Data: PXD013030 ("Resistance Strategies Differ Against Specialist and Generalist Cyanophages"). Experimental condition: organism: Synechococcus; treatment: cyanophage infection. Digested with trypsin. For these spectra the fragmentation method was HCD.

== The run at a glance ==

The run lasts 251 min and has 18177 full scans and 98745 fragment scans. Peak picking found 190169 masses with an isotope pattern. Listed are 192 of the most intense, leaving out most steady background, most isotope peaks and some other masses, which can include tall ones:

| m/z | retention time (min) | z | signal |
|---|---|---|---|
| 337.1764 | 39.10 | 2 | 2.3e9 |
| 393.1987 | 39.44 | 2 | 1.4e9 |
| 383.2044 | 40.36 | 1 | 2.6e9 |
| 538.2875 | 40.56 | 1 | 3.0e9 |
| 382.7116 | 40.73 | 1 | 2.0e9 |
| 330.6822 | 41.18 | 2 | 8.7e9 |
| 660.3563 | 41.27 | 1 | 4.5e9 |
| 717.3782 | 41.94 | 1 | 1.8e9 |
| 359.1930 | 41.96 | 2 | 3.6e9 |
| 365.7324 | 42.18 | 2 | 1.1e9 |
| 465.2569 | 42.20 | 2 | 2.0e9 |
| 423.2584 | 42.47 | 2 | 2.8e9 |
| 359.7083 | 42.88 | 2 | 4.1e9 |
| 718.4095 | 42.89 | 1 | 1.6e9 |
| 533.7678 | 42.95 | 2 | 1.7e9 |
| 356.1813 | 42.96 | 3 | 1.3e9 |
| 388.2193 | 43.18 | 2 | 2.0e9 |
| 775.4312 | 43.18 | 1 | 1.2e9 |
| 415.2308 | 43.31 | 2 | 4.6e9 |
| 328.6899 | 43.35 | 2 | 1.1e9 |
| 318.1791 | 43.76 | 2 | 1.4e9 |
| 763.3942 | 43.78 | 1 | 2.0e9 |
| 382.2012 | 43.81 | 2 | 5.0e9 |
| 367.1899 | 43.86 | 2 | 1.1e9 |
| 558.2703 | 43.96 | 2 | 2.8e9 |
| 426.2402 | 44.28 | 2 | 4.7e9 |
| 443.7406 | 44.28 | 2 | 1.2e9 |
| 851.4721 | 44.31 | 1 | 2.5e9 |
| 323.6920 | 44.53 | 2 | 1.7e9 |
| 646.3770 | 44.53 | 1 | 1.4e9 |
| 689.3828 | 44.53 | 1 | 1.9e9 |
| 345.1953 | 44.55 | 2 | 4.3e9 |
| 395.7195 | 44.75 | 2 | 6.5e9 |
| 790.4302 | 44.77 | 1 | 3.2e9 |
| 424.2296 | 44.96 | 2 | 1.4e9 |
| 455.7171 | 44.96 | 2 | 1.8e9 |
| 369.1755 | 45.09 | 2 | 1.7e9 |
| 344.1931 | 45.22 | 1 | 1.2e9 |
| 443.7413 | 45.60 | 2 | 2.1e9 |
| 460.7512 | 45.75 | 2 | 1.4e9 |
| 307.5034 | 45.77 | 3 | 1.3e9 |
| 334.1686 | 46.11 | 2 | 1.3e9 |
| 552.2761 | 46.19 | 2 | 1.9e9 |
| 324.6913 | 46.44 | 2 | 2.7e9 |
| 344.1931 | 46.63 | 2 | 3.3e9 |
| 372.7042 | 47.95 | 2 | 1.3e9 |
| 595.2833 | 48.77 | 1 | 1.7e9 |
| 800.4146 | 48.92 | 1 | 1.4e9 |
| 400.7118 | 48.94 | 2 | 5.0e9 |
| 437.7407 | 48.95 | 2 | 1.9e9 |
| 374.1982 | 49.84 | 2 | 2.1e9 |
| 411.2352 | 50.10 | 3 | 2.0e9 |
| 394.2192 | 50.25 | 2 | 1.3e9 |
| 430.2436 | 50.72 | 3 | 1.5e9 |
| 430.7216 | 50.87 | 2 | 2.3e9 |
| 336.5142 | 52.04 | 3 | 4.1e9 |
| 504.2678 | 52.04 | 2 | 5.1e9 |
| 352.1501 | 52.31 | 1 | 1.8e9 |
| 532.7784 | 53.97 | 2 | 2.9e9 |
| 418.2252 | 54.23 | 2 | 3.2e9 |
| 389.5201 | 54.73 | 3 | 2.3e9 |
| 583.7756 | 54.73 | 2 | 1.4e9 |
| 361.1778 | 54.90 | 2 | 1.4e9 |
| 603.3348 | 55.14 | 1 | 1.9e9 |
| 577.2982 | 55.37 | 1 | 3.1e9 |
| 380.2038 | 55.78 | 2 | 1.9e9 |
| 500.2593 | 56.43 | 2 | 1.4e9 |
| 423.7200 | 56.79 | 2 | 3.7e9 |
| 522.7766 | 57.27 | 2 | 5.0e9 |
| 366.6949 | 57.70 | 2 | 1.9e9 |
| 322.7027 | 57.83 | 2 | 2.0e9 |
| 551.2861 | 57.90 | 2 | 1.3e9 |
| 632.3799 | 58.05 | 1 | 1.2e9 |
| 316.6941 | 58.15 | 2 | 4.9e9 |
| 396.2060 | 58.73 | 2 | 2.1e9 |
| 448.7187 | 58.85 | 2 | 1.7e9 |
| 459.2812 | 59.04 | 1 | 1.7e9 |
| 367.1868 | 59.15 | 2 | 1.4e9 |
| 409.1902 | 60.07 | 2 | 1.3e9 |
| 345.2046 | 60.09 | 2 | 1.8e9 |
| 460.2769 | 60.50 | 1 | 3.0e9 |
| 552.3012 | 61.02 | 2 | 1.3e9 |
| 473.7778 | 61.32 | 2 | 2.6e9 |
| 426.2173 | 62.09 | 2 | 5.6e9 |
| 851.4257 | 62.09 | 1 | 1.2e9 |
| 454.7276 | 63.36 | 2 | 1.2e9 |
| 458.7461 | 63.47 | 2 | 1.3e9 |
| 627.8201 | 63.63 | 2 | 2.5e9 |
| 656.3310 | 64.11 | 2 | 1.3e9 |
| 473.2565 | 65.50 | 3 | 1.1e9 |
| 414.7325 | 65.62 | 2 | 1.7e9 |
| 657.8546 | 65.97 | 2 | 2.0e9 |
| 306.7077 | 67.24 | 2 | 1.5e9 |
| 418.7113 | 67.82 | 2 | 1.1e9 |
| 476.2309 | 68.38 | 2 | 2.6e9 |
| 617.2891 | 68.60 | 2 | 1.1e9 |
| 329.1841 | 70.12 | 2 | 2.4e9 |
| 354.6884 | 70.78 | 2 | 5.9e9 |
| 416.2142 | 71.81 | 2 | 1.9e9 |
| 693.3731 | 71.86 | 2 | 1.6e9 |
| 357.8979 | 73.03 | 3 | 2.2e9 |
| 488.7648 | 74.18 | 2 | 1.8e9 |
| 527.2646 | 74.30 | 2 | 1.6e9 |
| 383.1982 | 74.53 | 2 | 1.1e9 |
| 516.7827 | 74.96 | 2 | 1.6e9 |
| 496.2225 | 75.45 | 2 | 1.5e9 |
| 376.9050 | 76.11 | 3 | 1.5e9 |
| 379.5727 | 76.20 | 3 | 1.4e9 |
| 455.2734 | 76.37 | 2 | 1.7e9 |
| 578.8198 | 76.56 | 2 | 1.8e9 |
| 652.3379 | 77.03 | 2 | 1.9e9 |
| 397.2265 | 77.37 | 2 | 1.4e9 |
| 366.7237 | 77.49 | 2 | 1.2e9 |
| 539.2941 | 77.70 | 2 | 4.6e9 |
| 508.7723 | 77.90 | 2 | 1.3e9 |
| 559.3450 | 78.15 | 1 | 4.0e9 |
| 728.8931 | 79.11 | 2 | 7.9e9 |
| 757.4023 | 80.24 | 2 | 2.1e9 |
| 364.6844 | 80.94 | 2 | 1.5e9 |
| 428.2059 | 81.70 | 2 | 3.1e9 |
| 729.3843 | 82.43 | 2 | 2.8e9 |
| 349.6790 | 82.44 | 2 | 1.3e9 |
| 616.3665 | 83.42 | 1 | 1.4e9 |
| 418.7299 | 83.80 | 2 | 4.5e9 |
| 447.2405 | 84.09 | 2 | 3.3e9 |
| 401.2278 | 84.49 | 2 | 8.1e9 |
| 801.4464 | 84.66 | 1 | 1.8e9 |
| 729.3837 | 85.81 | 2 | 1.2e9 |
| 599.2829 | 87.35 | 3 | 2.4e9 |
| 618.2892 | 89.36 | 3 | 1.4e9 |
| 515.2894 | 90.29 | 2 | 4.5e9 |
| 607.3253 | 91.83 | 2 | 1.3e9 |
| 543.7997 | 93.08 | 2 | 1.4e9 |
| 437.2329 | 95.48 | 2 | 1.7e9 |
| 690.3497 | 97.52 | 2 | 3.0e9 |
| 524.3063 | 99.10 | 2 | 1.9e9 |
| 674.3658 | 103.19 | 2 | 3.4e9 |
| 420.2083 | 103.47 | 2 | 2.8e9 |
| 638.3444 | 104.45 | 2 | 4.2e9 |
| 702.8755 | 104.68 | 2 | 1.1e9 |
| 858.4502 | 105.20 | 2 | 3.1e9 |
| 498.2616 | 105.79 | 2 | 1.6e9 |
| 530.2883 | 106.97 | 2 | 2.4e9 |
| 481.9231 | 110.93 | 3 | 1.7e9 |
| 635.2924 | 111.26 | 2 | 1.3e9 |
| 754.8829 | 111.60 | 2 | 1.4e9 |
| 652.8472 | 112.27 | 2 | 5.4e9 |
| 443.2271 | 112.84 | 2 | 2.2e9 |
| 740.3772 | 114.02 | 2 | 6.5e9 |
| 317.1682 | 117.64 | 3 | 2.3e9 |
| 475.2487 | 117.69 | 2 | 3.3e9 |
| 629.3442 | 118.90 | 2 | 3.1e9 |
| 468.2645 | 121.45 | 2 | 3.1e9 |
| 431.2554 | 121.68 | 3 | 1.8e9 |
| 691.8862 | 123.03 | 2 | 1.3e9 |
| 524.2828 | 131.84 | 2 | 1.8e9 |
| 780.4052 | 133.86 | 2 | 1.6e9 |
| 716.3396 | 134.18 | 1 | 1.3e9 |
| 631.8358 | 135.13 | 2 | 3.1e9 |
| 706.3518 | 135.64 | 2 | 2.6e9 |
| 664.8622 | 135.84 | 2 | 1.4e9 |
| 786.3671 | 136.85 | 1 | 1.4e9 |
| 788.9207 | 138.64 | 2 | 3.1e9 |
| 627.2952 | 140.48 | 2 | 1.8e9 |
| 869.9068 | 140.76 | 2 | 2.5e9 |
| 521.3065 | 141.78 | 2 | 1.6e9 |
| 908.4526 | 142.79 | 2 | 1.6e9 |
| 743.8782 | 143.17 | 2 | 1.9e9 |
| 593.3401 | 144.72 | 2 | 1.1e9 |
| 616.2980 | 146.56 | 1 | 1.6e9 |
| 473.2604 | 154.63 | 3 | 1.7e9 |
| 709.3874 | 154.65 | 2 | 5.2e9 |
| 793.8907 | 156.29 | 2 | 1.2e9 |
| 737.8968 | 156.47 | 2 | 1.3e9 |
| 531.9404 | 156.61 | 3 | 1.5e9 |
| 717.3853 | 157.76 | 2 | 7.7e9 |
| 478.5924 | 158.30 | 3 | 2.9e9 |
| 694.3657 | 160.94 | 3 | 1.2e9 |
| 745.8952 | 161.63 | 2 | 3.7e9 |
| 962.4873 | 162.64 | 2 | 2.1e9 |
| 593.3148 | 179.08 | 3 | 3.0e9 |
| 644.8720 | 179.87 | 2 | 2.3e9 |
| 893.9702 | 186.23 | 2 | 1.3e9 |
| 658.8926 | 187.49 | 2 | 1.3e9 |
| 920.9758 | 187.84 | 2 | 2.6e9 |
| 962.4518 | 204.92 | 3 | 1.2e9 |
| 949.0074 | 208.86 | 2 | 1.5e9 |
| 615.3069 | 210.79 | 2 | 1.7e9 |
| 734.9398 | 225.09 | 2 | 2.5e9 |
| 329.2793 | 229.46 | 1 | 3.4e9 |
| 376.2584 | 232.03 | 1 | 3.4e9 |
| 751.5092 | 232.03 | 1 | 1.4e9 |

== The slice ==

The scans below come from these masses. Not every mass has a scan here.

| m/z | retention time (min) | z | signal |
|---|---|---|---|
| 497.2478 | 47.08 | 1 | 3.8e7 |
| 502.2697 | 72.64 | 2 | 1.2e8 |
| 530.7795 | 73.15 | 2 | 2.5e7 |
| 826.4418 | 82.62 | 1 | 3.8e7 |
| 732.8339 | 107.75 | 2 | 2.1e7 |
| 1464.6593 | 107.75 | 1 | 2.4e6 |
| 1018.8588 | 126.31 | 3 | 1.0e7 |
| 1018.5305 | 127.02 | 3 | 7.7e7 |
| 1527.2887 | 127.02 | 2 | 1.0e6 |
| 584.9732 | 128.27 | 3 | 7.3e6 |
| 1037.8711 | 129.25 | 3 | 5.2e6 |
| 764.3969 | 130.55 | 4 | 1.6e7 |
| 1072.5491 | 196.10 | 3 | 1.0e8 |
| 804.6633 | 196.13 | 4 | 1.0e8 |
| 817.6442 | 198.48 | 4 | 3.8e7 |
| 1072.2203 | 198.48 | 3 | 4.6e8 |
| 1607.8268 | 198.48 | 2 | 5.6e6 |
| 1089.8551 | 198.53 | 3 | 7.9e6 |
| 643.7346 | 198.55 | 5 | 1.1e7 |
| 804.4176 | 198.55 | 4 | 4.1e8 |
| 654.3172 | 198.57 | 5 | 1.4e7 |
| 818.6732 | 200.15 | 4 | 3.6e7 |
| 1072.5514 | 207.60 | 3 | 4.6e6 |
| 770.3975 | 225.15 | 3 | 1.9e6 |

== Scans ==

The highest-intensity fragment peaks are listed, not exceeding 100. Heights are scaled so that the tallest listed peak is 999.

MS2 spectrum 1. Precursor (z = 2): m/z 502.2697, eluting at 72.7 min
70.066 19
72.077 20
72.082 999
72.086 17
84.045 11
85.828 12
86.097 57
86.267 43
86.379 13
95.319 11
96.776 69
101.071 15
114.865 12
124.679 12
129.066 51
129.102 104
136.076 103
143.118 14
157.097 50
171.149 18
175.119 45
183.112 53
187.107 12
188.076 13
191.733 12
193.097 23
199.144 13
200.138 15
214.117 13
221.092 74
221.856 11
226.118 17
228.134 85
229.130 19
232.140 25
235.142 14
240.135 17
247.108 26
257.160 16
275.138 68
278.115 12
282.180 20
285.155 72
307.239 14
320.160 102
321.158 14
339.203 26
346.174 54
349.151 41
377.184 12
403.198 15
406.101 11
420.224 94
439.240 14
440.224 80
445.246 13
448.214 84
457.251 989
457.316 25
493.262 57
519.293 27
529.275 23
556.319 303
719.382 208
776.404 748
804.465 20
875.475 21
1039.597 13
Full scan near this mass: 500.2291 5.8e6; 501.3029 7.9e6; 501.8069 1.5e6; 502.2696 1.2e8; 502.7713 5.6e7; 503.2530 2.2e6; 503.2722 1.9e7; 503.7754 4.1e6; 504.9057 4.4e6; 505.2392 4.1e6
Matched peaks: 175.119 -> y(1) | 232.140 -> y(2) | 457.251 -> y(4) | 556.319 -> y(5) | 719.382 -> y(6) | 776.404 -> y(7) | 875.475 -> y(8) | 129.066 -> b(2) | 228.134 -> b(3) | 285.155 -> b(4) | 448.214 -> b(5) | 439.240 -> y(4)-H2O | 440.224 -> y(4)-NH3 | 529.275 -> b(6)-H2O | 101.071 -> a(2) | 200.138 -> a(3) | 257.160 -> a(4) | 420.224 -> a(5) | 493.262 -> precursor-H2O^2 | 129.102 -> int GV-CO | 157.097 -> int GV | 193.097 -> int GY-CO | 214.117 -> int GVG | 221.092 -> int GY | 226.118 -> int PQ | 320.160 -> int VGY | 377.184 -> int GVGY | 70.066 -> imm. P | 72.082 -> imm. V | 84.045 -> imm. Q-NH3 | 136.076 -> imm. Y
Matches:
* AGVGYVPQGR - firm

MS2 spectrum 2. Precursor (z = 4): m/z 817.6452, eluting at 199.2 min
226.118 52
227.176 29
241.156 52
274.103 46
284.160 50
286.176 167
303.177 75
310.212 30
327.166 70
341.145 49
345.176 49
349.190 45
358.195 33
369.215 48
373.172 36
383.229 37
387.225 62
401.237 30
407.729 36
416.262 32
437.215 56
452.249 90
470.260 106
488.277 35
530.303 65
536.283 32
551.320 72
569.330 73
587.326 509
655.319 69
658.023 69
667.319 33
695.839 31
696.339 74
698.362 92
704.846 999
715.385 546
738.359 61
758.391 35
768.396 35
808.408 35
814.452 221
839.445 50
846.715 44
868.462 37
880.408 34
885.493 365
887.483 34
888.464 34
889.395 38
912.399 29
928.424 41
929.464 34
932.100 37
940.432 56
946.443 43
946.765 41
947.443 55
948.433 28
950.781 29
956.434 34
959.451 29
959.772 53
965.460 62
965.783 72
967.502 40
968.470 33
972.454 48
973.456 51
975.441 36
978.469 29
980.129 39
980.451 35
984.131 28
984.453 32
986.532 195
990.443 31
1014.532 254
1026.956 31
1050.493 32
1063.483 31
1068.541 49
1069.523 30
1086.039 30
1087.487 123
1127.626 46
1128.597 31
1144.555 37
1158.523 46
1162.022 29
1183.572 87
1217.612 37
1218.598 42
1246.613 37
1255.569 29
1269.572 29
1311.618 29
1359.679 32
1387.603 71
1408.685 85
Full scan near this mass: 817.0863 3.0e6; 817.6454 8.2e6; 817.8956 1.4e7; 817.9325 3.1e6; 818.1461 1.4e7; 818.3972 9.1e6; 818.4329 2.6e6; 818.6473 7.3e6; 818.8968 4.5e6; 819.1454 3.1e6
Matched peaks: 303.177 -> y(2) | 416.262 -> y(3) | 530.303 -> y(4) | 587.326 -> y(5) | 715.385 -> y(6) | 358.195 -> y(6)^2 | 814.452 -> y(7) | 407.729 -> y(7)^2 | 885.493 -> y(8) | 1014.532 -> y(9) | 1127.626 -> y(10) | 1086.039 -> y(20)^2 | 286.176 -> b(3) | 387.225 -> b(4) | 488.277 -> b(5) | 956.434 -> b(19)^2 | 698.362 -> y(6)-NH3 | 868.462 -> y(8)-NH3 | 369.215 -> b(4)-H2O | 470.260 -> b(5)-H2O | 569.330 -> b(6)-H2O | 947.443 -> b(19)-H2O^2 | 401.237 -> int VVTT
Matches:
* SVVTTVVTAADAAGRFPSQNDLEAVQGNIQR with an iron(III) ion in place of three protons (+52.911 Da) (unlocalised) - tentative

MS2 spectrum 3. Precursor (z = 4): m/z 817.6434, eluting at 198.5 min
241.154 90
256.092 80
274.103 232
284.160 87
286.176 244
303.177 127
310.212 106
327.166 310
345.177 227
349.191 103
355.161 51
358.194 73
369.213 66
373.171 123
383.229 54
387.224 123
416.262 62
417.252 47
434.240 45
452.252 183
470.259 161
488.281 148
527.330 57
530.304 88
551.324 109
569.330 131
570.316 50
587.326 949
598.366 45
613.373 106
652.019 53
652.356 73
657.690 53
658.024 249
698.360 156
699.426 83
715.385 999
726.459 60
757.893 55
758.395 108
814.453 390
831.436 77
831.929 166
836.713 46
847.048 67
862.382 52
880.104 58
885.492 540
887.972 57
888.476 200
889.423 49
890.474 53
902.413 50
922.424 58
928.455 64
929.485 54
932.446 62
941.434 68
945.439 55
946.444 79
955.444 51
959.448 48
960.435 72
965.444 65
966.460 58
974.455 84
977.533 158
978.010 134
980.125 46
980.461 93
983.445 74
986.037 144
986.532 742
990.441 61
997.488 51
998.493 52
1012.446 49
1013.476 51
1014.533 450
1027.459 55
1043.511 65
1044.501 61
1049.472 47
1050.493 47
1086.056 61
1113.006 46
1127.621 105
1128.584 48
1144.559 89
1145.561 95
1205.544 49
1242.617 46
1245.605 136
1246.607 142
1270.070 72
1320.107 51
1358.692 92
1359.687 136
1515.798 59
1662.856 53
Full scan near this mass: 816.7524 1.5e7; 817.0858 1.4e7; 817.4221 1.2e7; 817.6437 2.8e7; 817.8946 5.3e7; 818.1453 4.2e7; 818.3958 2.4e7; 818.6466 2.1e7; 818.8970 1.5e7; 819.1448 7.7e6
Matched peaks: 303.177 -> y(2) | 416.262 -> y(3) | 530.304 -> y(4) | 587.326 -> y(5) | 715.385 -> y(6) | 358.194 -> y(6)^2 | 814.453 -> y(7) | 885.492 -> y(8) | 1014.533 -> y(9) | 1127.621 -> y(10) | 1086.056 -> y(20)^2 | 1205.544 -> y(22)^2 | 286.176 -> b(3) | 387.224 -> b(4) | 698.360 -> y(6)-NH3 | 369.213 -> b(4)-H2O | 470.259 -> b(5)-H2O | 569.330 -> b(6)-H2O
Matches:
* SVVTTVVTAADAAGRFPSQNDLEAVQGNIQR, carrying an iron(III) ion in place of three protons (+52.911 Da) at an undetermined site - good

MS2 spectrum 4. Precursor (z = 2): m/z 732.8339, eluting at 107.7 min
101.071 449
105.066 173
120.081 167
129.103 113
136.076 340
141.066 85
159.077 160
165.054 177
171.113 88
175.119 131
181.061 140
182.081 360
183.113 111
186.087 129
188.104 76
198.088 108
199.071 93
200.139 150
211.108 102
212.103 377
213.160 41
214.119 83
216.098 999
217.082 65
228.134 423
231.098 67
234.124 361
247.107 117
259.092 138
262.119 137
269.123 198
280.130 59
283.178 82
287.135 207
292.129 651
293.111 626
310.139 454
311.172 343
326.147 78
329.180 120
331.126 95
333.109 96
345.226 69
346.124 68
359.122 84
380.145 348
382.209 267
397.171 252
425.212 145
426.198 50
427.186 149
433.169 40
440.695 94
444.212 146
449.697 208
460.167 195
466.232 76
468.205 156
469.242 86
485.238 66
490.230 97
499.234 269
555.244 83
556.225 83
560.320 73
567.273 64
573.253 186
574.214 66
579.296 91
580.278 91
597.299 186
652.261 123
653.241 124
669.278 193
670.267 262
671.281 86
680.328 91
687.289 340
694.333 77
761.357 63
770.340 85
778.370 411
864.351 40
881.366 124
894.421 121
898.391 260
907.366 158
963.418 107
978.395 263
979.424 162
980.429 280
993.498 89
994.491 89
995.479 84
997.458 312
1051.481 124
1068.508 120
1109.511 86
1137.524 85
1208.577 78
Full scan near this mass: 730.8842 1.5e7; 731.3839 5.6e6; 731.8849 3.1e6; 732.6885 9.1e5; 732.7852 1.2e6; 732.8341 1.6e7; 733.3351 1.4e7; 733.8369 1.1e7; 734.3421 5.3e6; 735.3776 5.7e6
Matched peaks: 182.081 -> y(1) | 310.139 -> y(2) | 397.171 -> y(3) | 468.205 -> y(4) | 567.273 -> y(5) | 778.370 -> y(7) | 228.134 -> b(2) | 329.180 -> b(3) | 444.212 -> b(4) | 573.253 -> b(5) | 687.289 -> b(6) | 898.391 -> b(8) | 997.458 -> b(9) | 1068.508 -> b(10) | 292.129 -> y(2)-H2O | 293.111 -> y(2)-NH3 | 380.145 -> y(3)-NH3 | 761.357 -> y(7)-NH3 | 211.108 -> b(2)-NH3 | 311.172 -> b(3)-H2O | 426.198 -> b(4)-H2O | 427.186 -> b(4)-NH3 | 555.244 -> b(5)-H2O | 556.225 -> b(5)-NH3 | 669.278 -> b(6)-H2O | 670.267 -> b(6)-NH3 | 881.366 -> b(8)-NH3 | 980.429 -> b(9)-NH3 | 1051.481 -> b(10)-NH3 | 1137.524 -> b(11)-H2O | 200.139 -> a(2) | 141.066 -> int AS-H2O | 159.077 -> int AS | 171.113 -> int VA | 188.104 -> int NT-CO | 198.088 -> int NT-H2O | 199.071 -> int TD-H2O | 212.103 -> int NP | 214.119 -> int NV | 216.098 -> int NT | 217.082 -> int TD | 269.123 -> int ASQ-H2O | 287.135 -> int ASQ | 326.147 -> int NPN | 331.126 -> int NTD | 346.124 -> int TDE | 359.122 -> int DEN | 382.209 -> int PNVA | 425.212 -> int NPNV | 460.167 -> int NTDE | 469.242 -> int PNVAS | 597.299 -> int PNVASQ | 101.071 -> imm. Q | 136.076 -> imm. Y
Matches:
* LNTDENPNVASQY - firm

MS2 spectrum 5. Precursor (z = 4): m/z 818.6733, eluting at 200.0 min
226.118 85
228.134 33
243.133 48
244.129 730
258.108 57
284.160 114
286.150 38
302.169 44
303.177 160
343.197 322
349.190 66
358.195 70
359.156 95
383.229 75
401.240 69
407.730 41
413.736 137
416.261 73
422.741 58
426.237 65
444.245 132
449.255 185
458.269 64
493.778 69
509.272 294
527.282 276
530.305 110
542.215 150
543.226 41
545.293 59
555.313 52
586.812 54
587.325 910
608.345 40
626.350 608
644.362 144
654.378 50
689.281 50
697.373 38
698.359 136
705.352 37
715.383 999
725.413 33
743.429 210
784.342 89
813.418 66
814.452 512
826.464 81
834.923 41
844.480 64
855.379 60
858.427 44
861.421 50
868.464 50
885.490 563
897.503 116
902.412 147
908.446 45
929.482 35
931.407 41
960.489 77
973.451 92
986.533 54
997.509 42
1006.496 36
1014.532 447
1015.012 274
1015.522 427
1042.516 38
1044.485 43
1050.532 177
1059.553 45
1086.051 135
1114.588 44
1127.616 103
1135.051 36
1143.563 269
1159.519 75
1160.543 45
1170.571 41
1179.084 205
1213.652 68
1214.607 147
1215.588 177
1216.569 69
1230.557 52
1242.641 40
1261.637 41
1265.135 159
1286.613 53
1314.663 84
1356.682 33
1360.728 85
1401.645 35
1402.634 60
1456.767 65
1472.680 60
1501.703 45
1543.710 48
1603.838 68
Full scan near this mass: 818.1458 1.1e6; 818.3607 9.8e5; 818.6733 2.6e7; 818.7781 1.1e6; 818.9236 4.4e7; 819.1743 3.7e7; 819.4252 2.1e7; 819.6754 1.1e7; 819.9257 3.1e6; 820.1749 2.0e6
Compared with scan 3, the neutral mass is about 4.12 Da heavier. Shared peaks include that scan's y(5), y(6), y(6)^2, y(7), y(8), y(9), y(10) and y(20)^2.
Matched peaks: 303.177 -> y(2) | 416.261 -> y(3) | 530.305 -> y(4) | 587.325 -> y(5) | 715.383 -> y(6) | 358.195 -> y(6)^2 | 814.452 -> y(7) | 407.730 -> y(7)^2 | 885.490 -> y(8) | 1014.532 -> y(9) | 1127.616 -> y(10) | 1242.641 -> y(11) | 1356.682 -> y(12) | 834.923 -> y(15)^2 | 908.446 -> y(16)^2 | 1015.012 -> y(18)^2 | 1050.532 -> y(19)^2 | 1086.051 -> y(20)^2 | 1143.563 -> y(21)^2 | 1179.084 -> y(22)^2 | 1214.607 -> y(23)^2 | 1265.135 -> y(24)^2 | 1314.663 -> y(25)^2 | 244.129 -> b(2) | 343.197 -> b(3) | 444.245 -> b(4) | 545.293 -> b(5) | 644.362 -> b(6) | 743.429 -> b(7) | 844.480 -> b(8) | 1456.767 -> b(15) | 1603.838 -> b(16) | 1015.522 -> b(20)^2 | 286.150 -> y(2)-NH3 | 698.359 -> y(6)-NH3 | 868.464 -> y(8)-NH3 | 997.509 -> y(9)-NH3 | 1135.051 -> y(21)-NH3^2 | 1170.571 -> y(22)-NH3^2 | 226.118 -> b(2)-H2O | 426.237 -> b(4)-H2O | 527.282 -> b(5)-H2O | 626.350 -> b(6)-H2O | 725.413 -> b(7)-H2O | 826.464 -> b(8)-H2O | 897.503 -> b(9)-H2O | 228.134 -> int VQ | 243.133 -> int LE | 258.108 -> int AAD | 284.160 -> int VTT-H2O | 302.169 -> int VTT | 359.156 -> int TAAD | 401.240 -> int VVTT
Matches:
* [+57.0215]-SVVTTVVTAADAAGRFPSQNDLEAVQGNIQR - fair

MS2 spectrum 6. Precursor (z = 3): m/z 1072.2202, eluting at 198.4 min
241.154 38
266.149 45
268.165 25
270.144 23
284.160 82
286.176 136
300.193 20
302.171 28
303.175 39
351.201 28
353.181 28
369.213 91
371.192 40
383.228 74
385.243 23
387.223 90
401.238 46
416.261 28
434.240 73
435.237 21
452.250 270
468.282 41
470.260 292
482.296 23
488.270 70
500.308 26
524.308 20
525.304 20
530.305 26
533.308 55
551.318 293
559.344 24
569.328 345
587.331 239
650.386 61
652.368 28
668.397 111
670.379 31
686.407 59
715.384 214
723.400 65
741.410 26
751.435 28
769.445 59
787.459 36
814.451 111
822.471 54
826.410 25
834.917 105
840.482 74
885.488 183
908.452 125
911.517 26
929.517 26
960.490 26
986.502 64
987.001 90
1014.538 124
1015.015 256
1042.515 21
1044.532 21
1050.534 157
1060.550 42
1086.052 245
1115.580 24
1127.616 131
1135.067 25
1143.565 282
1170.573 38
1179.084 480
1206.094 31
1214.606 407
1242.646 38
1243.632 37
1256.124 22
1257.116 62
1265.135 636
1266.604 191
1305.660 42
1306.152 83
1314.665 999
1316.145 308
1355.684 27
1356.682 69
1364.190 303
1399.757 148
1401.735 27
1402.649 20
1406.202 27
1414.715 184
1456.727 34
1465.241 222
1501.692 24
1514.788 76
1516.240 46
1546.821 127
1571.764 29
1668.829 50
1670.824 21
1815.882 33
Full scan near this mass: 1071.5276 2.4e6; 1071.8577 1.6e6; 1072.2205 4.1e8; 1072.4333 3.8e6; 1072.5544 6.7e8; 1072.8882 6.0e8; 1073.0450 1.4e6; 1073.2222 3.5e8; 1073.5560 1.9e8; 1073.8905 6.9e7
Compared with scan 3, the neutral mass is about 52.91 Da lighter. Recurring here: that scan's y(3), y(4), y(6), y(7), y(8), y(9), y(10) and y(20)^2. Moved by the same mass, divided by the ion's charge: scan 3's y(22)^2 to 1179.084.
Matched peaks: 303.175 -> y(2) | 416.261 -> y(3) | 530.305 -> y(4) | 715.384 -> y(6) | 814.451 -> y(7) | 885.488 -> y(8) | 1014.538 -> y(9) | 1127.616 -> y(10) | 1242.646 -> y(11) | 1356.682 -> y(12) | 1571.764 -> y(14) | 1668.829 -> y(15) | 834.917 -> y(15)^2 | 1815.882 -> y(16) | 908.452 -> y(16)^2 | 986.502 -> y(17)^2 | 1015.015 -> y(18)^2 | 1050.534 -> y(19)^2 | 1086.052 -> y(20)^2 | 1143.565 -> y(21)^2 | 1179.084 -> y(22)^2 | 1214.606 -> y(23)^2 | 1265.135 -> y(24)^2 | 1364.190 -> y(26)^2 | 1414.715 -> y(27)^2 | 1465.241 -> y(28)^2 | 1514.788 -> y(29)^2 | 286.176 -> b(3) | 387.223 -> b(4) | 488.270 -> b(5) | 686.407 -> b(7) | 787.459 -> b(8) | 1115.580 -> b(12) | 1399.757 -> b(15) | 1546.821 -> b(16) | 987.001 -> b(20)^2 | 1044.532 -> b(21)^2 | 1314.665 -> b(26)^2 | 1456.727 -> b(29)^2 | 826.410 -> y(15)-NH3^2 | 1170.573 -> y(22)-NH3^2 | 1206.094 -> y(23)-NH3^2 | 1256.124 -> y(24)-H2O^2 | 1355.684 -> y(26)-NH3^2 | 1406.202 -> y(27)-NH3^2 | 268.165 -> b(3)-H2O | 369.213 -> b(4)-H2O | 470.260 -> b(5)-H2O | 569.328 -> b(6)-H2O | 668.397 -> b(7)-H2O | 769.445 -> b(8)-H2O | 840.482 -> b(9)-H2O | 911.517 -> b(10)-H2O | 1305.660 -> b(26)-H2O^2 | 1306.152 -> b(26)-NH3^2 | 284.160 -> int VTT-H2O | 300.193 -> int VVT | 302.171 -> int VTT | 401.238 -> int VVTT
Matches:
* SVVTTVVTAADAAGRFPSQNDLEAVQGNIQR - firm

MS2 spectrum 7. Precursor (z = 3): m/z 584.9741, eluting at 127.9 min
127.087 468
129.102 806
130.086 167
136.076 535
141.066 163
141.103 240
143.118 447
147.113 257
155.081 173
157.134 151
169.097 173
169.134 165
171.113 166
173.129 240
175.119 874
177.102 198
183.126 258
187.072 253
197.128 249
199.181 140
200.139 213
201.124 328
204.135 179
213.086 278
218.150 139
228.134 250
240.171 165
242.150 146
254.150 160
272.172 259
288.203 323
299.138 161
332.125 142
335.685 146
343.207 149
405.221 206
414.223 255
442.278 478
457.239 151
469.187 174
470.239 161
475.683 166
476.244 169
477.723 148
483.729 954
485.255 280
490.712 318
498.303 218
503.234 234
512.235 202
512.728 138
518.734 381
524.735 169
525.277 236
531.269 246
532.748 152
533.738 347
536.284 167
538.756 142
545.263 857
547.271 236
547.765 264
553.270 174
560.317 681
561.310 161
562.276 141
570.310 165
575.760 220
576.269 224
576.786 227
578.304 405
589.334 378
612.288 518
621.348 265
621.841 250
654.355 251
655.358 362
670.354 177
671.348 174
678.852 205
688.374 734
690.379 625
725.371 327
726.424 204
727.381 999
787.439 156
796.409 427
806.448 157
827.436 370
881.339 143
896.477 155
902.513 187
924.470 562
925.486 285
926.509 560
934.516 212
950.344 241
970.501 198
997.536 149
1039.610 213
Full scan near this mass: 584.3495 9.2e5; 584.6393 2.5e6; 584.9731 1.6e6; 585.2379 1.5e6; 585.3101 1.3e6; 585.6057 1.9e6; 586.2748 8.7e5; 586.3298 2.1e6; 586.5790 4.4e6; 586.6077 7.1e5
Matched peaks: 175.119 -> y(1) | 806.448 -> y(6) | 934.516 -> y(7) | 536.284 -> y(8)^2 | 621.348 -> y(10)^2 | 678.852 -> y(11)^2 | 727.381 -> y(12)^2 | 485.255 -> y(12)^3 | 187.072 -> b(2) | 512.235 -> b(5) | 670.354 -> y(11)-NH3^2 | 136.076 -> imm. Y
Matches:
* ADLPDLGHQQQVIYR - good

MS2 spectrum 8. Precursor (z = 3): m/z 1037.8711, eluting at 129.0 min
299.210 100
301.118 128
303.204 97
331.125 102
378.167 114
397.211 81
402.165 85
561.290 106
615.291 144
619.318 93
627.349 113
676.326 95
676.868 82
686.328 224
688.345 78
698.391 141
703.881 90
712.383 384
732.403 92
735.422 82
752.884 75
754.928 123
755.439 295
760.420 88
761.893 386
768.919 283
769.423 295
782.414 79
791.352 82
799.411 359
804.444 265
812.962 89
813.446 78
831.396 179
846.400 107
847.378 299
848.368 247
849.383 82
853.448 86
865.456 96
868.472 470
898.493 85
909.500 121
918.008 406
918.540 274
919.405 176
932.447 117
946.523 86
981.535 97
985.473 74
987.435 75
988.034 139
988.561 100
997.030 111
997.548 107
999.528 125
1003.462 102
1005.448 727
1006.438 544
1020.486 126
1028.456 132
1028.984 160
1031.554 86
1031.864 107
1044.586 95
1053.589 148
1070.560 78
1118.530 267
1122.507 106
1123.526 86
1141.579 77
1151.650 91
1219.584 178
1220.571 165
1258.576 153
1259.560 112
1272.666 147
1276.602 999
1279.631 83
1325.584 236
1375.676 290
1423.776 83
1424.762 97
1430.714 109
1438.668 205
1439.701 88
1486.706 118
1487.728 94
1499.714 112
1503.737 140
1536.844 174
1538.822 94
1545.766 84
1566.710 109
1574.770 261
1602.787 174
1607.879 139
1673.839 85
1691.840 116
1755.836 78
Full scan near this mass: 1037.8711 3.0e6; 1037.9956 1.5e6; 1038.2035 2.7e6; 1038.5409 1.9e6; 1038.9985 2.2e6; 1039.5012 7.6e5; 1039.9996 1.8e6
Matched peaks: 303.204 -> y(3) | 561.290 -> y(5) | 676.326 -> y(6) | 847.378 -> y(8) | 1005.448 -> y(10) | 1118.530 -> y(11) | 1219.584 -> y(12) | 1276.602 -> y(13) | 1375.676 -> y(14) | 688.345 -> y(14)^2 | 1503.737 -> y(15) | 1574.770 -> y(16) | 1424.762 -> b(13) | 769.423 -> b(14)^2 | 997.548 -> b(19)^2 | 987.435 -> y(10)-H2O | 1258.576 -> y(13)-H2O | 1259.560 -> y(13)-NH3 | 1486.706 -> y(15)-NH3 | 1028.984 -> y(21)-H2O^2 | 703.881 -> b(13)-H2O^2 | 760.420 -> b(14)-H2O^2 | 909.500 -> b(17)-H2O^2 | 1031.864 -> precursor-H2O^3 | 397.211 -> int PIAD
Matches:
* IKEQAK[+58.0055]PIADSNAIAQVGTISAGNDEEVGK - speculative
* IK[+58.0055]EQAKPIADSNAIAQVGTISAGNDEEVGK - speculative

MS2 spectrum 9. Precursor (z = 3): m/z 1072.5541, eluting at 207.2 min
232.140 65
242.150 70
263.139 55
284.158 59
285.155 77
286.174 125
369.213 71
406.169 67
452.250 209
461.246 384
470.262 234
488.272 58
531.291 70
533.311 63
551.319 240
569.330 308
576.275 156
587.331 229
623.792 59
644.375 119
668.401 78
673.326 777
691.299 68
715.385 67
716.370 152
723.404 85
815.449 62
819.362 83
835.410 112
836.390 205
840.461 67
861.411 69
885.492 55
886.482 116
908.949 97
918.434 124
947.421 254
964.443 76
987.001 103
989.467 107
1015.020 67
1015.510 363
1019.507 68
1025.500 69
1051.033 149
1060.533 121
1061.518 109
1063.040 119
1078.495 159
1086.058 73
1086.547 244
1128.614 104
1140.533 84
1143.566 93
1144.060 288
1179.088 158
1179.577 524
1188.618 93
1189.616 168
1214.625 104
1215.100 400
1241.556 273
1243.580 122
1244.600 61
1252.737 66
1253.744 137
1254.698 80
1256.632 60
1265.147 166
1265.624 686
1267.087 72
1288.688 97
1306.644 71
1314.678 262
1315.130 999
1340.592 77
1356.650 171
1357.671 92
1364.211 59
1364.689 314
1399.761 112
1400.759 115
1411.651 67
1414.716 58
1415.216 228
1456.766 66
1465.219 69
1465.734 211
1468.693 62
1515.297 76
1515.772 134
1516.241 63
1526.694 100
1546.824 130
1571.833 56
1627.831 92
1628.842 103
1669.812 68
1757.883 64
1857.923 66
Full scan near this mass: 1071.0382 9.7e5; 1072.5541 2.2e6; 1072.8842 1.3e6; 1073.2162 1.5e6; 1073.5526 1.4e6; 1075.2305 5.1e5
Compared with scan 6, the neutral mass is about 1.00 Da heavier. Shared peaks include scan 6's b(3), b(5), b(15), b(16), b(20)^2 and b(26)^2. Moved by the same mass: that scan's y(6) to 716.370, y(7) to 815.449, y(8) to 886.482, y(10) to 1128.614, y(12) to 1357.671.
Matched peaks: 531.291 -> y(4) | 716.370 -> y(6) | 815.449 -> y(7) | 886.482 -> y(8) | 1015.510 -> y(9) | 1128.614 -> y(10) | 1357.671 -> y(12) | 1669.812 -> y(15) | 835.410 -> y(15)^2 | 908.949 -> y(16)^2 | 1051.033 -> y(19)^2 | 1086.547 -> y(20)^2 | 1144.060 -> y(21)^2 | 1179.577 -> y(22)^2 | 1215.100 -> y(23)^2 | 1265.624 -> y(24)^2 | 1364.689 -> y(26)^2 | 1415.216 -> y(27)^2 | 1465.734 -> y(28)^2 | 1515.297 -> y(29)^2 | 286.174 -> b(3) | 488.272 -> b(5) | 587.331 -> b(6) | 1399.761 -> b(15) | 1546.824 -> b(16) | 987.001 -> b(20)^2 | 1314.678 -> b(26)^2 | 1468.693 -> y(13)-NH3 | 1256.632 -> y(24)-H2O^2 | 1306.644 -> y(25)-NH3^2 | 369.213 -> b(4)-H2O | 470.262 -> b(5)-H2O | 569.330 -> b(6)-H2O | 668.401 -> b(7)-H2O | 242.150 -> int IQ | 285.155 -> int VQG | 1400.759 -> b(15) iso1
Matches:
* SVVTTVVTAADAAGRFPSQNDLEAVQGN[+0.9840]IQR - tentative
* SVVTTVVTAADAAGRFPSQNDLEAVQGNIQ[+0.9840]R - speculative
* SVVTTVVTAADAAGRFPSQNDLEAVQ[+0.9840]GNIQR - speculative

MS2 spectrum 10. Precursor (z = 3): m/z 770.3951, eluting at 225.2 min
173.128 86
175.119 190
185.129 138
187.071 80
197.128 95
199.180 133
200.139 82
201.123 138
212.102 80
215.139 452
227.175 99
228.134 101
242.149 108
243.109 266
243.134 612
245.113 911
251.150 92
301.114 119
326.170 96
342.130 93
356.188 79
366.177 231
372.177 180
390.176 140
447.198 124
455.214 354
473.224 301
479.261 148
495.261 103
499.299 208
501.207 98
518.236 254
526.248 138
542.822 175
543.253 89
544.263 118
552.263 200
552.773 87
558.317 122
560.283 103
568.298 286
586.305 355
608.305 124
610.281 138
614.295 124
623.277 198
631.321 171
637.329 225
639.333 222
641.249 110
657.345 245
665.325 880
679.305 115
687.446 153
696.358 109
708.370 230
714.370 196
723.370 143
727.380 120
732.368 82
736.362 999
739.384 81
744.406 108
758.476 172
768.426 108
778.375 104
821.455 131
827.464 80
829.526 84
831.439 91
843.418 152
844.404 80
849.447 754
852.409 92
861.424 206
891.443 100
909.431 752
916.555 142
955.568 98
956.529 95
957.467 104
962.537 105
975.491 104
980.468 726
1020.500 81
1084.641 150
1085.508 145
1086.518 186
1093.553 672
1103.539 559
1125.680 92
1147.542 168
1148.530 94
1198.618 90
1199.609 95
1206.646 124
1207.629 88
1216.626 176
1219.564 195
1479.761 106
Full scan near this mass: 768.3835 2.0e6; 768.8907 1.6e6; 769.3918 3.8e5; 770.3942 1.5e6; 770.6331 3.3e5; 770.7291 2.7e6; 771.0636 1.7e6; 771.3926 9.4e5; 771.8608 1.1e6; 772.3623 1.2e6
Matched peaks: 245.113 -> y(2) | 495.261 -> y(4) | 610.281 -> y(5) | 723.370 -> y(6) | 852.409 -> y(7) | 909.431 -> y(8) | 455.214 -> y(8)^2 | 980.468 -> y(9) | 1093.553 -> y(10) | 1206.646 -> y(11) | 243.134 -> b(2) | 372.177 -> b(3) | 473.224 -> b(4) | 586.305 -> b(5) | 657.345 -> b(6) | 714.370 -> b(7) | 861.424 -> b(8) | 975.491 -> b(9) | 1103.539 -> b(10) | 1216.626 -> b(11) | 568.298 -> b(5)-H2O | 639.333 -> b(6)-H2O | 696.358 -> b(7)-H2O | 843.418 -> b(8)-H2O | 957.467 -> b(9)-H2O | 1085.508 -> b(10)-H2O | 1086.518 -> b(10)-NH3 | 1198.618 -> b(11)-H2O | 1199.609 -> b(11)-NH3 | 215.139 -> a(2) | 558.317 -> a(5) | 185.129 -> int IA | 187.071 -> int GE | 199.180 -> int IL-CO | 227.175 -> int IL | 242.149 -> int QI | 243.109 -> int NQ | 251.150 -> int HL | 366.177 -> int LDH | 390.176 -> int FNQ | 447.198 -> int GFNQ | 479.261 -> int LDHL
Matches:
* LEETIAGFNQILAGELDHLPE - firm

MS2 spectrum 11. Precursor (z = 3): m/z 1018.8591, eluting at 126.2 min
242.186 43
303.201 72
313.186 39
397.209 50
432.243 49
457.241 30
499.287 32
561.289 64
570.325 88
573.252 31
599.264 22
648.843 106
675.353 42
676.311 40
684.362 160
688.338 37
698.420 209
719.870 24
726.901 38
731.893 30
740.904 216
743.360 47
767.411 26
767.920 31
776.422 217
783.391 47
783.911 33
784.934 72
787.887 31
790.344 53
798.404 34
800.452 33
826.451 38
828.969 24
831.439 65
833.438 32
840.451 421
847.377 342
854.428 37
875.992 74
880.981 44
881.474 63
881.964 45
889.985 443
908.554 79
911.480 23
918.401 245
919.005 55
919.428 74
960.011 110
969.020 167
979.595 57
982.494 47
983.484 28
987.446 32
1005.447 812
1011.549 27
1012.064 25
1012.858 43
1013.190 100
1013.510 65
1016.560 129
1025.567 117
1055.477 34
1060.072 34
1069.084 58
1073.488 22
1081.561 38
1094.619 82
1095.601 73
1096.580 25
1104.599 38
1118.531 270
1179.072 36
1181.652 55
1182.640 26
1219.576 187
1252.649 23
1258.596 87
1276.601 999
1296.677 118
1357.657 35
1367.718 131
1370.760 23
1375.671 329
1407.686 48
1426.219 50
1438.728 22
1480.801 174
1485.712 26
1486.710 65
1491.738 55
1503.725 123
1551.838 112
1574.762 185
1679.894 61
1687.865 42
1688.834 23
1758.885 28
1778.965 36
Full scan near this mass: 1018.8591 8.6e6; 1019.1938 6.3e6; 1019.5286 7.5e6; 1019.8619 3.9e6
Matched peaks: 303.201 -> y(3) | 432.243 -> y(4) | 561.289 -> y(5) | 676.311 -> y(6) | 847.377 -> y(8) | 1005.447 -> y(10) | 1118.531 -> y(11) | 1219.576 -> y(12) | 1276.601 -> y(13) | 1375.671 -> y(14) | 688.338 -> y(14)^2 | 1503.725 -> y(15) | 1574.762 -> y(16) | 787.887 -> y(16)^2 | 1758.885 -> y(18) | 1179.072 -> y(24)^2 | 242.186 -> b(2) | 499.287 -> b(4) | 570.325 -> b(5) | 698.420 -> b(6) | 908.554 -> b(8) | 979.595 -> b(9) | 1094.619 -> b(10) | 1181.652 -> b(11) | 1296.677 -> b(12) | 648.843 -> b(12)^2 | 1367.718 -> b(13) | 684.362 -> b(13)^2 | 1480.801 -> b(14) | 740.904 -> b(14)^2 | 1551.838 -> b(15) | 776.422 -> b(15)^2 | 1679.894 -> b(16) | 840.451 -> b(16)^2 | 1778.965 -> b(17) | 889.985 -> b(17)^2 | 969.020 -> b(19)^2 | 1025.567 -> b(20)^2 | 1069.084 -> b(21)^2 | 1104.599 -> b(22)^2 | 1426.219 -> b(28)^2 | 987.446 -> y(10)-H2O | 1258.596 -> y(13)-H2O | 1357.657 -> y(14)-H2O | 1485.712 -> y(15)-H2O | 1486.710 -> y(15)-NH3 | 743.360 -> y(15)-H2O^2 | 675.353 -> b(13)-H2O^2 | 731.893 -> b(14)-H2O^2 | 767.411 -> b(15)-H2O^2 | 831.439 -> b(16)-H2O^2 | 880.981 -> b(17)-H2O^2 | 881.474 -> b(17)-NH3^2 | 960.011 -> b(19)-H2O^2 | 1016.560 -> b(20)-H2O^2 | 1060.072 -> b(21)-H2O^2 | 1095.601 -> b(22)-H2O^2 | 1012.858 -> precursor-H2O^3 | 1013.190 -> precursor-NH3^3 | 313.186 -> int IAQ | 397.209 -> int PIAD | 457.241 -> int KEQA | 599.264 -> int PIADSN[+0.9840] | 767.920 -> b(15)-H2O^2 iso1
Matches:
* IKEQAKPIADSN[+0.9840]AIAQVGTISAGNDEEVGK - good

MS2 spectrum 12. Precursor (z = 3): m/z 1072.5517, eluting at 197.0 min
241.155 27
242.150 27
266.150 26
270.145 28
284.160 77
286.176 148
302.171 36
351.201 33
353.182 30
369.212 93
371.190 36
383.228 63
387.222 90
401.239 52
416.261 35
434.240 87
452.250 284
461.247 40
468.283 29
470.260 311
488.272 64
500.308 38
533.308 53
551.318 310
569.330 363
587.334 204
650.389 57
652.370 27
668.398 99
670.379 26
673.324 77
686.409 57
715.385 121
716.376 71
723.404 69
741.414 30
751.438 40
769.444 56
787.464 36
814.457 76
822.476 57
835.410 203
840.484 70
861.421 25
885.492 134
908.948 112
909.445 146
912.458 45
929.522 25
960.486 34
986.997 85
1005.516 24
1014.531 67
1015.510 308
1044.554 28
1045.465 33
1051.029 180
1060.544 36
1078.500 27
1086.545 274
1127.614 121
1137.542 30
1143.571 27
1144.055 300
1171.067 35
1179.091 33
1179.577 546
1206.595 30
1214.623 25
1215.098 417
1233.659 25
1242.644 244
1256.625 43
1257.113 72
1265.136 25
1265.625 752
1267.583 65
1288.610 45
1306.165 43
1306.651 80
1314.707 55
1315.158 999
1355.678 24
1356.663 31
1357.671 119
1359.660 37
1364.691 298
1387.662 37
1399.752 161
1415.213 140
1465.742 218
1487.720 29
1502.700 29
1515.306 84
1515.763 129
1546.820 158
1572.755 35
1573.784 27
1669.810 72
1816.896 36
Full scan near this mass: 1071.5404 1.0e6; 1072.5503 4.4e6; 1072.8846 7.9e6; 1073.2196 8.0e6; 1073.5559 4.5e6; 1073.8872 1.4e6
Compared with scan 6, this peptide measures about 0.99 Da heavier. Recurring here: that scan's b(16), y(3), y(6), y(7), y(8), y(9), y(10) and y(11). Moved by the same mass, divided by the ion's charge: scan 6's b(26)^2 to 1315.158, y(12) to 1357.671, y(14) to 1572.755, y(15) to 1669.810, y(15)^2 to 835.410.
Matched peaks: 416.261 -> y(3) | 715.385 -> y(6) | 814.457 -> y(7) | 885.492 -> y(8) | 1014.531 -> y(9) | 1127.614 -> y(10) | 1242.644 -> y(11) | 1357.671 -> y(12) | 1572.755 -> y(14) | 1669.810 -> y(15) | 835.410 -> y(15)^2 | 1816.896 -> y(16) | 908.948 -> y(16)^2 | 986.997 -> y(17)^2 | 1015.510 -> y(18)^2 | 1051.029 -> y(19)^2 | 1086.545 -> y(20)^2 | 1144.055 -> y(21)^2 | 1179.577 -> y(22)^2 | 1215.098 -> y(23)^2 | 1265.625 -> y(24)^2 | 1364.691 -> y(26)^2 | 1415.213 -> y(27)^2 | 1465.742 -> y(28)^2 | 286.176 -> b(3) | 387.222 -> b(4) | 488.272 -> b(5) | 587.334 -> b(6) | 686.409 -> b(7) | 787.464 -> b(8) | 929.522 -> b(10) | 1044.554 -> b(11) | 1399.752 -> b(15) | 1546.820 -> b(16) | 1315.158 -> b(26)^2 | 1171.067 -> y(22)-NH3^2 | 1206.595 -> y(23)-NH3^2 | 1256.625 -> y(24)-H2O^2 | 1257.113 -> y(24)-NH3^2 | 1355.678 -> y(26)-H2O^2 | 369.212 -> b(4)-H2O | 470.260 -> b(5)-H2O | 569.330 -> b(6)-H2O | 668.398 -> b(7)-H2O | 769.444 -> b(8)-H2O | 840.484 -> b(9)-H2O | 1306.165 -> b(26)-H2O^2 | 1306.651 -> b(26)-NH3^2 | 242.150 -> int IQ | 284.160 -> int VTT-H2O | 302.171 -> int VTT | 401.239 -> int VVTT | 909.445 -> y(16)^2 iso1
Matches:
* SVVTTVVTAADAAGRFPSQN[+0.9840]DLEAVQGNIQR - firm

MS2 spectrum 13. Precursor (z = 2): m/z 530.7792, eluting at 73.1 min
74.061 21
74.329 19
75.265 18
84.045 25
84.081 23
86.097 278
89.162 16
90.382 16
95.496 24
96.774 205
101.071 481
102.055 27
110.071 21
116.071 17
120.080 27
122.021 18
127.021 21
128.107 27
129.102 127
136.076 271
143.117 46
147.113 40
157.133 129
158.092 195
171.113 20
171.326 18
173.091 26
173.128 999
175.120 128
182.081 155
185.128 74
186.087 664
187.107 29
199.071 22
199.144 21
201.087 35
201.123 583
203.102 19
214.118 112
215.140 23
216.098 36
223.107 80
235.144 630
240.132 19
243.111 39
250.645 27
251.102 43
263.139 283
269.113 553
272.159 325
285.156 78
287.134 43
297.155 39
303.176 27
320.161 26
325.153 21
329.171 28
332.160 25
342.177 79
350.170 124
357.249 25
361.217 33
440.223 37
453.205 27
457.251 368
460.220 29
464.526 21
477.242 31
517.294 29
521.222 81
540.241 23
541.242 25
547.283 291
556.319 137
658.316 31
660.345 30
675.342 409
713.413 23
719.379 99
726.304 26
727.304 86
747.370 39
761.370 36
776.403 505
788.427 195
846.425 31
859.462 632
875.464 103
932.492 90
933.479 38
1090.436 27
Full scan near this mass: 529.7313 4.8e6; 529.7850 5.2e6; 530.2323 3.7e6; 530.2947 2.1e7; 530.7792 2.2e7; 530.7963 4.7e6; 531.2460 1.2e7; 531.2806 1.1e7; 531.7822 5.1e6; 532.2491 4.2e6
Compared with scan 1, this peptide measures about 57.02 Da heavier. Recurring here: that scan's y(1), y(4), y(5), y(6), y(7) and y(8). Moved by the same mass: scan 1's b(2) to 186.087, b(3) to 285.156, b(4) to 342.177.
Matched peaks: 175.120 -> y(1) | 457.251 -> y(4) | 556.319 -> y(5) | 719.379 -> y(6) | 776.403 -> y(7) | 875.464 -> y(8) | 932.492 -> y(9) | 186.087 -> b(2) | 285.156 -> b(3) | 342.177 -> b(4) | 440.223 -> y(4)-NH3 | 101.071 -> a(1) | 158.092 -> a(2) | 214.118 -> int GVG | 320.161 -> int VGY | 84.045 -> imm. Q-NH3 | 136.076 -> imm. Y
Matches:
* [+57.0215]-AGVGYVPQGR - good

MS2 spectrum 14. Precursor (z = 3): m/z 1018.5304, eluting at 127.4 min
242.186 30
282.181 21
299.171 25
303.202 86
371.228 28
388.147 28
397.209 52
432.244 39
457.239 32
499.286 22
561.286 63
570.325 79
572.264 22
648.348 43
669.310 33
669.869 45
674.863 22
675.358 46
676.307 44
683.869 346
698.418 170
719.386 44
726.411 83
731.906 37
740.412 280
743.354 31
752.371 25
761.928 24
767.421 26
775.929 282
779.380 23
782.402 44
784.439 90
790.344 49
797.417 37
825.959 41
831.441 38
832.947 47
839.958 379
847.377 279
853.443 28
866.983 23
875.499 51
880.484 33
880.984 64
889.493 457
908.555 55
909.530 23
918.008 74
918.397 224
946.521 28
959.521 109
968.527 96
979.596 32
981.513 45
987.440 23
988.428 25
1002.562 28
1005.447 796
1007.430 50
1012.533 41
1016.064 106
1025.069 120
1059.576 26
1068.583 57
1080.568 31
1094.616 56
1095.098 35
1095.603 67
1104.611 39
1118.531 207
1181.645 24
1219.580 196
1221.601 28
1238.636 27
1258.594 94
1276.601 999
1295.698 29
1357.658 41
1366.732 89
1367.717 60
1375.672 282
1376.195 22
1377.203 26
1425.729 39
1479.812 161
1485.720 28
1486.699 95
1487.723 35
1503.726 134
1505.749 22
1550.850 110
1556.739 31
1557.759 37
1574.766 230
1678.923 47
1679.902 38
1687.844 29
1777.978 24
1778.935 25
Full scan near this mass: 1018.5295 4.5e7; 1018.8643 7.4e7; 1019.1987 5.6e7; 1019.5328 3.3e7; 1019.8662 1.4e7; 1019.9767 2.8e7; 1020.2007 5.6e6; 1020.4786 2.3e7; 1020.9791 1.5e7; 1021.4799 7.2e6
Relative to scan 11, this peptide measures about 0.99 Da lighter. The peaks in common include that scan's y(8), y(10), y(11), y(12), y(13), y(14), y(15) and y(16). Moved by the same mass, divided by the ion's charge: that scan's b(12) to 1295.698, b(12)^2 to 648.348, b(13) to 1366.732, b(13)^2 to 683.869, b(14) to 1479.812.
Matched peaks: 303.202 -> y(3) | 432.244 -> y(4) | 561.286 -> y(5) | 676.307 -> y(6) | 847.377 -> y(8) | 1005.447 -> y(10) | 1118.531 -> y(11) | 1219.580 -> y(12) | 1276.601 -> y(13) | 1375.672 -> y(14) | 1503.726 -> y(15) | 752.371 -> y(15)^2 | 1574.766 -> y(16) | 1687.844 -> y(17) | 242.186 -> b(2) | 371.228 -> b(3) | 499.286 -> b(4) | 570.325 -> b(5) | 698.418 -> b(6) | 908.555 -> b(8) | 979.596 -> b(9) | 1094.616 -> b(10) | 1181.645 -> b(11) | 1295.698 -> b(12) | 648.348 -> b(12)^2 | 1366.732 -> b(13) | 683.869 -> b(13)^2 | 1479.812 -> b(14) | 740.412 -> b(14)^2 | 1550.850 -> b(15) | 775.929 -> b(15)^2 | 1678.923 -> b(16) | 839.958 -> b(16)^2 | 1777.978 -> b(17) | 889.493 -> b(17)^2 | 918.008 -> b(18)^2 | 968.527 -> b(19)^2 | 1025.069 -> b(20)^2 | 1068.583 -> b(21)^2 | 1376.195 -> b(27)^2 | 1425.729 -> b(28)^2 | 987.440 -> y(10)-H2O | 988.428 -> y(10)-NH3 | 1258.594 -> y(13)-H2O | 1357.658 -> y(14)-H2O | 1485.720 -> y(15)-H2O | 1486.699 -> y(15)-NH3 | 743.354 -> y(15)-H2O^2 | 1556.739 -> y(16)-H2O | 674.863 -> b(13)-H2O^2 | 675.358 -> b(13)-NH3^2 | 767.421 -> b(15)-NH3^2 | 831.441 -> b(16)-NH3^2 | 880.484 -> b(17)-H2O^2 | 880.984 -> b(17)-NH3^2 | 959.521 -> b(19)-H2O^2 | 1016.064 -> b(20)-H2O^2 | 1059.576 -> b(21)-H2O^2 | 1095.098 -> b(22)-H2O^2 | 1238.636 -> b(25)-NH3^2 | 1012.533 -> precursor-H2O^3 | 282.181 -> int PIA | 299.171 -> int NAI | 388.147 -> int ADSN | 397.209 -> int PIAD | 457.239 -> int KEQA | 1095.603 -> b(22)-H2O^2 iso1
Matches:
* IKEQAKPIADSNAIAQVGTISAGNDEEVGK - firm

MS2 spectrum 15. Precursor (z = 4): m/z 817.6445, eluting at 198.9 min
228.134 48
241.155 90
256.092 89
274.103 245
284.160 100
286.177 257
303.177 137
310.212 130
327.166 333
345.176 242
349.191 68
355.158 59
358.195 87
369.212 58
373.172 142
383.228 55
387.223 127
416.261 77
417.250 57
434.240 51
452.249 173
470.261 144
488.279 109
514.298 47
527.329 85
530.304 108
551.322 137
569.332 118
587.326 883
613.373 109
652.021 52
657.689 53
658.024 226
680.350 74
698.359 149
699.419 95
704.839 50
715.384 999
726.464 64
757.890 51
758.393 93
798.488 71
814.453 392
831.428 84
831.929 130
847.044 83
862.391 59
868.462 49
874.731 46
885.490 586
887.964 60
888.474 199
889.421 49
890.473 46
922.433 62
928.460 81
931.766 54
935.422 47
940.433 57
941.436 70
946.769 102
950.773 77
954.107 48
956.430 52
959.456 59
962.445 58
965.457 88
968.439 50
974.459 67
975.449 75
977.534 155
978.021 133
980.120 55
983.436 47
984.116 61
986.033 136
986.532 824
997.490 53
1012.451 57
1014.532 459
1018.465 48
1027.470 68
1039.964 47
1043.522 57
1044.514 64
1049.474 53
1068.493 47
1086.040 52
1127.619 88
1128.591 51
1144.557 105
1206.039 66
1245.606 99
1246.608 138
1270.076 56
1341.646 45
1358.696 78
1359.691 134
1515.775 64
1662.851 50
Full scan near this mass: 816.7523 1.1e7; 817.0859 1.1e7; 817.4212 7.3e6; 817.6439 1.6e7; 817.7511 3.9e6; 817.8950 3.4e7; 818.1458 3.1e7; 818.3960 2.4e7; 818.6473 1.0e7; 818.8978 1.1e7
Matched peaks: none
Matches: not identified

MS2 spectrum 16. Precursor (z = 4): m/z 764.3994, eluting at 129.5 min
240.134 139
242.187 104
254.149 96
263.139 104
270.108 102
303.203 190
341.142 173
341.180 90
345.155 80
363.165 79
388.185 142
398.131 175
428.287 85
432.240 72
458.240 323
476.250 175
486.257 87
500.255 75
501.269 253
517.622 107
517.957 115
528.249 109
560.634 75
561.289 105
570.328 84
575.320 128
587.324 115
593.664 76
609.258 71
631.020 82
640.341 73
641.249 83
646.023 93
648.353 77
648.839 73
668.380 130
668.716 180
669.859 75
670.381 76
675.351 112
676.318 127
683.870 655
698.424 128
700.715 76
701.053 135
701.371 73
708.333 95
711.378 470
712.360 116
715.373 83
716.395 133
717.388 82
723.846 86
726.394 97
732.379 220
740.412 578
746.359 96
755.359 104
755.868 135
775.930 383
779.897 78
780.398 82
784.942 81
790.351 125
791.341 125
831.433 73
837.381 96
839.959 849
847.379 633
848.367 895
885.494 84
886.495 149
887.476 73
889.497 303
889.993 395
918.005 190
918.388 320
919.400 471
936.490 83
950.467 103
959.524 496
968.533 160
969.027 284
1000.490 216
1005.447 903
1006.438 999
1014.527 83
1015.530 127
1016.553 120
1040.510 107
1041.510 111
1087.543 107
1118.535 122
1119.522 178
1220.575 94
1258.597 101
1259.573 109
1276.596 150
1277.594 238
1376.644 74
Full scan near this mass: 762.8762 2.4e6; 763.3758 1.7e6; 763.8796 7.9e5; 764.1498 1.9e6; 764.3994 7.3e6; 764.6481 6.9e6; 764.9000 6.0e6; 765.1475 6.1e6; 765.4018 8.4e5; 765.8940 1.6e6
The same neutral mass as scan 11, at another charge, but 3 min later. A modification may sit on another residue here, which would move the fragments between the two sites. The peaks in common include that scan's b(2), b(5), b(6), y(3), y(4), y(5) and y(6).
Matched peaks: 303.203 -> y(3) | 432.240 -> y(4) | 561.289 -> y(5) | 676.318 -> y(6) | 791.341 -> y(7) | 848.367 -> y(8) | 919.400 -> y(9) | 1006.438 -> y(10) | 1119.522 -> y(11) | 1220.575 -> y(12) | 1277.594 -> y(13) | 1376.644 -> y(14) | 242.187 -> b(2) | 570.328 -> b(5) | 698.424 -> b(6) | 648.353 -> b(12)^2 | 683.870 -> b(13)^2 | 740.412 -> b(14)^2 | 775.930 -> b(15)^2 | 517.622 -> b(15)^3 | 839.959 -> b(16)^2 | 889.497 -> b(17)^2 | 918.005 -> b(18)^2 | 968.533 -> b(19)^2 | 646.023 -> b(19)^3 | 1259.573 -> y(13)-H2O | 675.351 -> b(13)-NH3^2 | 959.524 -> b(19)-H2O^2 | 1016.553 -> b(20)-NH3^2 | 517.957 -> b(15)^3 iso1 | 889.993 -> b(17)^2 iso1 | 969.027 -> b(19)^2 iso1
Matches:
* IKEQAKPIADSNAIAQVGTISAGN[+0.9840]DEEVGK - good
* IKEQAKPIADSNAIAQVGTISAGNDEEVGK at M+1 - speculative

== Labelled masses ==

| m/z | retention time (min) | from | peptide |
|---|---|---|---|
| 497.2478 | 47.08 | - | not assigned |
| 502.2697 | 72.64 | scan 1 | AGVGYVPQGR |
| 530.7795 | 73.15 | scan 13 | [+57.0215]-AGVGYVPQGR |
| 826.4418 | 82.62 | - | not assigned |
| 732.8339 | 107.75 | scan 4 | LNTDENPNVASQY |
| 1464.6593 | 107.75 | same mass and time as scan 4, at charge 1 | LNTDENPNVASQY |
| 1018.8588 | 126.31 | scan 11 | IKEQAKPIADSN[+0.9840]AIAQVGTISAGNDEEVGK |
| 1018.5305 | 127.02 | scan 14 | IKEQAKPIADSNAIAQVGTISAGNDEEVGK |
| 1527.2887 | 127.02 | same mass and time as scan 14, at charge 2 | IKEQAKPIADSNAIAQVGTISAGNDEEVGK |
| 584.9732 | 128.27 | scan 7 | ADLPDLGHQQQVIYR |
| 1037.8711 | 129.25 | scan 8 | IKEQAK[+58.0055]PIADSNAIAQVGTISAGNDEEVGK (only a guess) |
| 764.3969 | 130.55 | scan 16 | IKEQAKPIADSNAIAQVGTISAGN[+0.9840]DEEVGK |
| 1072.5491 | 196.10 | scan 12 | SVVTTVVTAADAAGRFPSQN[+0.9840]DLEAVQGNIQR |
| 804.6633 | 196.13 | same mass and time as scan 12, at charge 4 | SVVTTVVTAADAAGRFPSQN[+0.9840]DLEAVQGNIQR |
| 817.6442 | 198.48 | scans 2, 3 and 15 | SVVTTVVTAADAAGRFPSQNDLEAVQGNIQR + an iron(III) ion in place of three protons (+52.911 Da) (site open) |
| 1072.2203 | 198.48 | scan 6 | SVVTTVVTAADAAGRFPSQNDLEAVQGNIQR |
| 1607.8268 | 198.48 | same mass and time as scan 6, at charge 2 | SVVTTVVTAADAAGRFPSQNDLEAVQGNIQR |
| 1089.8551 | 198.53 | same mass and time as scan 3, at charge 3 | SVVTTVVTAADAAGRFPSQNDLEAVQGNIQR and an iron(III) ion in place of three protons (+52.911 Da), position not fixed by the fragments |
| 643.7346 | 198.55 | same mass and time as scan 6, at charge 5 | SVVTTVVTAADAAGRFPSQNDLEAVQGNIQR |
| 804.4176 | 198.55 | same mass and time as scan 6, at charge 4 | SVVTTVVTAADAAGRFPSQNDLEAVQGNIQR |
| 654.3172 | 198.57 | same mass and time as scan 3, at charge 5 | SVVTTVVTAADAAGRFPSQNDLEAVQGNIQR, carrying an iron(III) ion in place of three protons (+52.911 Da) at an undetermined site |
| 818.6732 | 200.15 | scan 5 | [+57.0215]-SVVTTVVTAADAAGRFPSQNDLEAVQGNIQR (uncertain) |
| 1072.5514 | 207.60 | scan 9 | SVVTTVVTAADAAGRFPSQNDLEAVQGN[+0.9840]IQR (site uncertain) |
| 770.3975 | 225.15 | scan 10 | LEETIAGFNQILAGELDHLPE |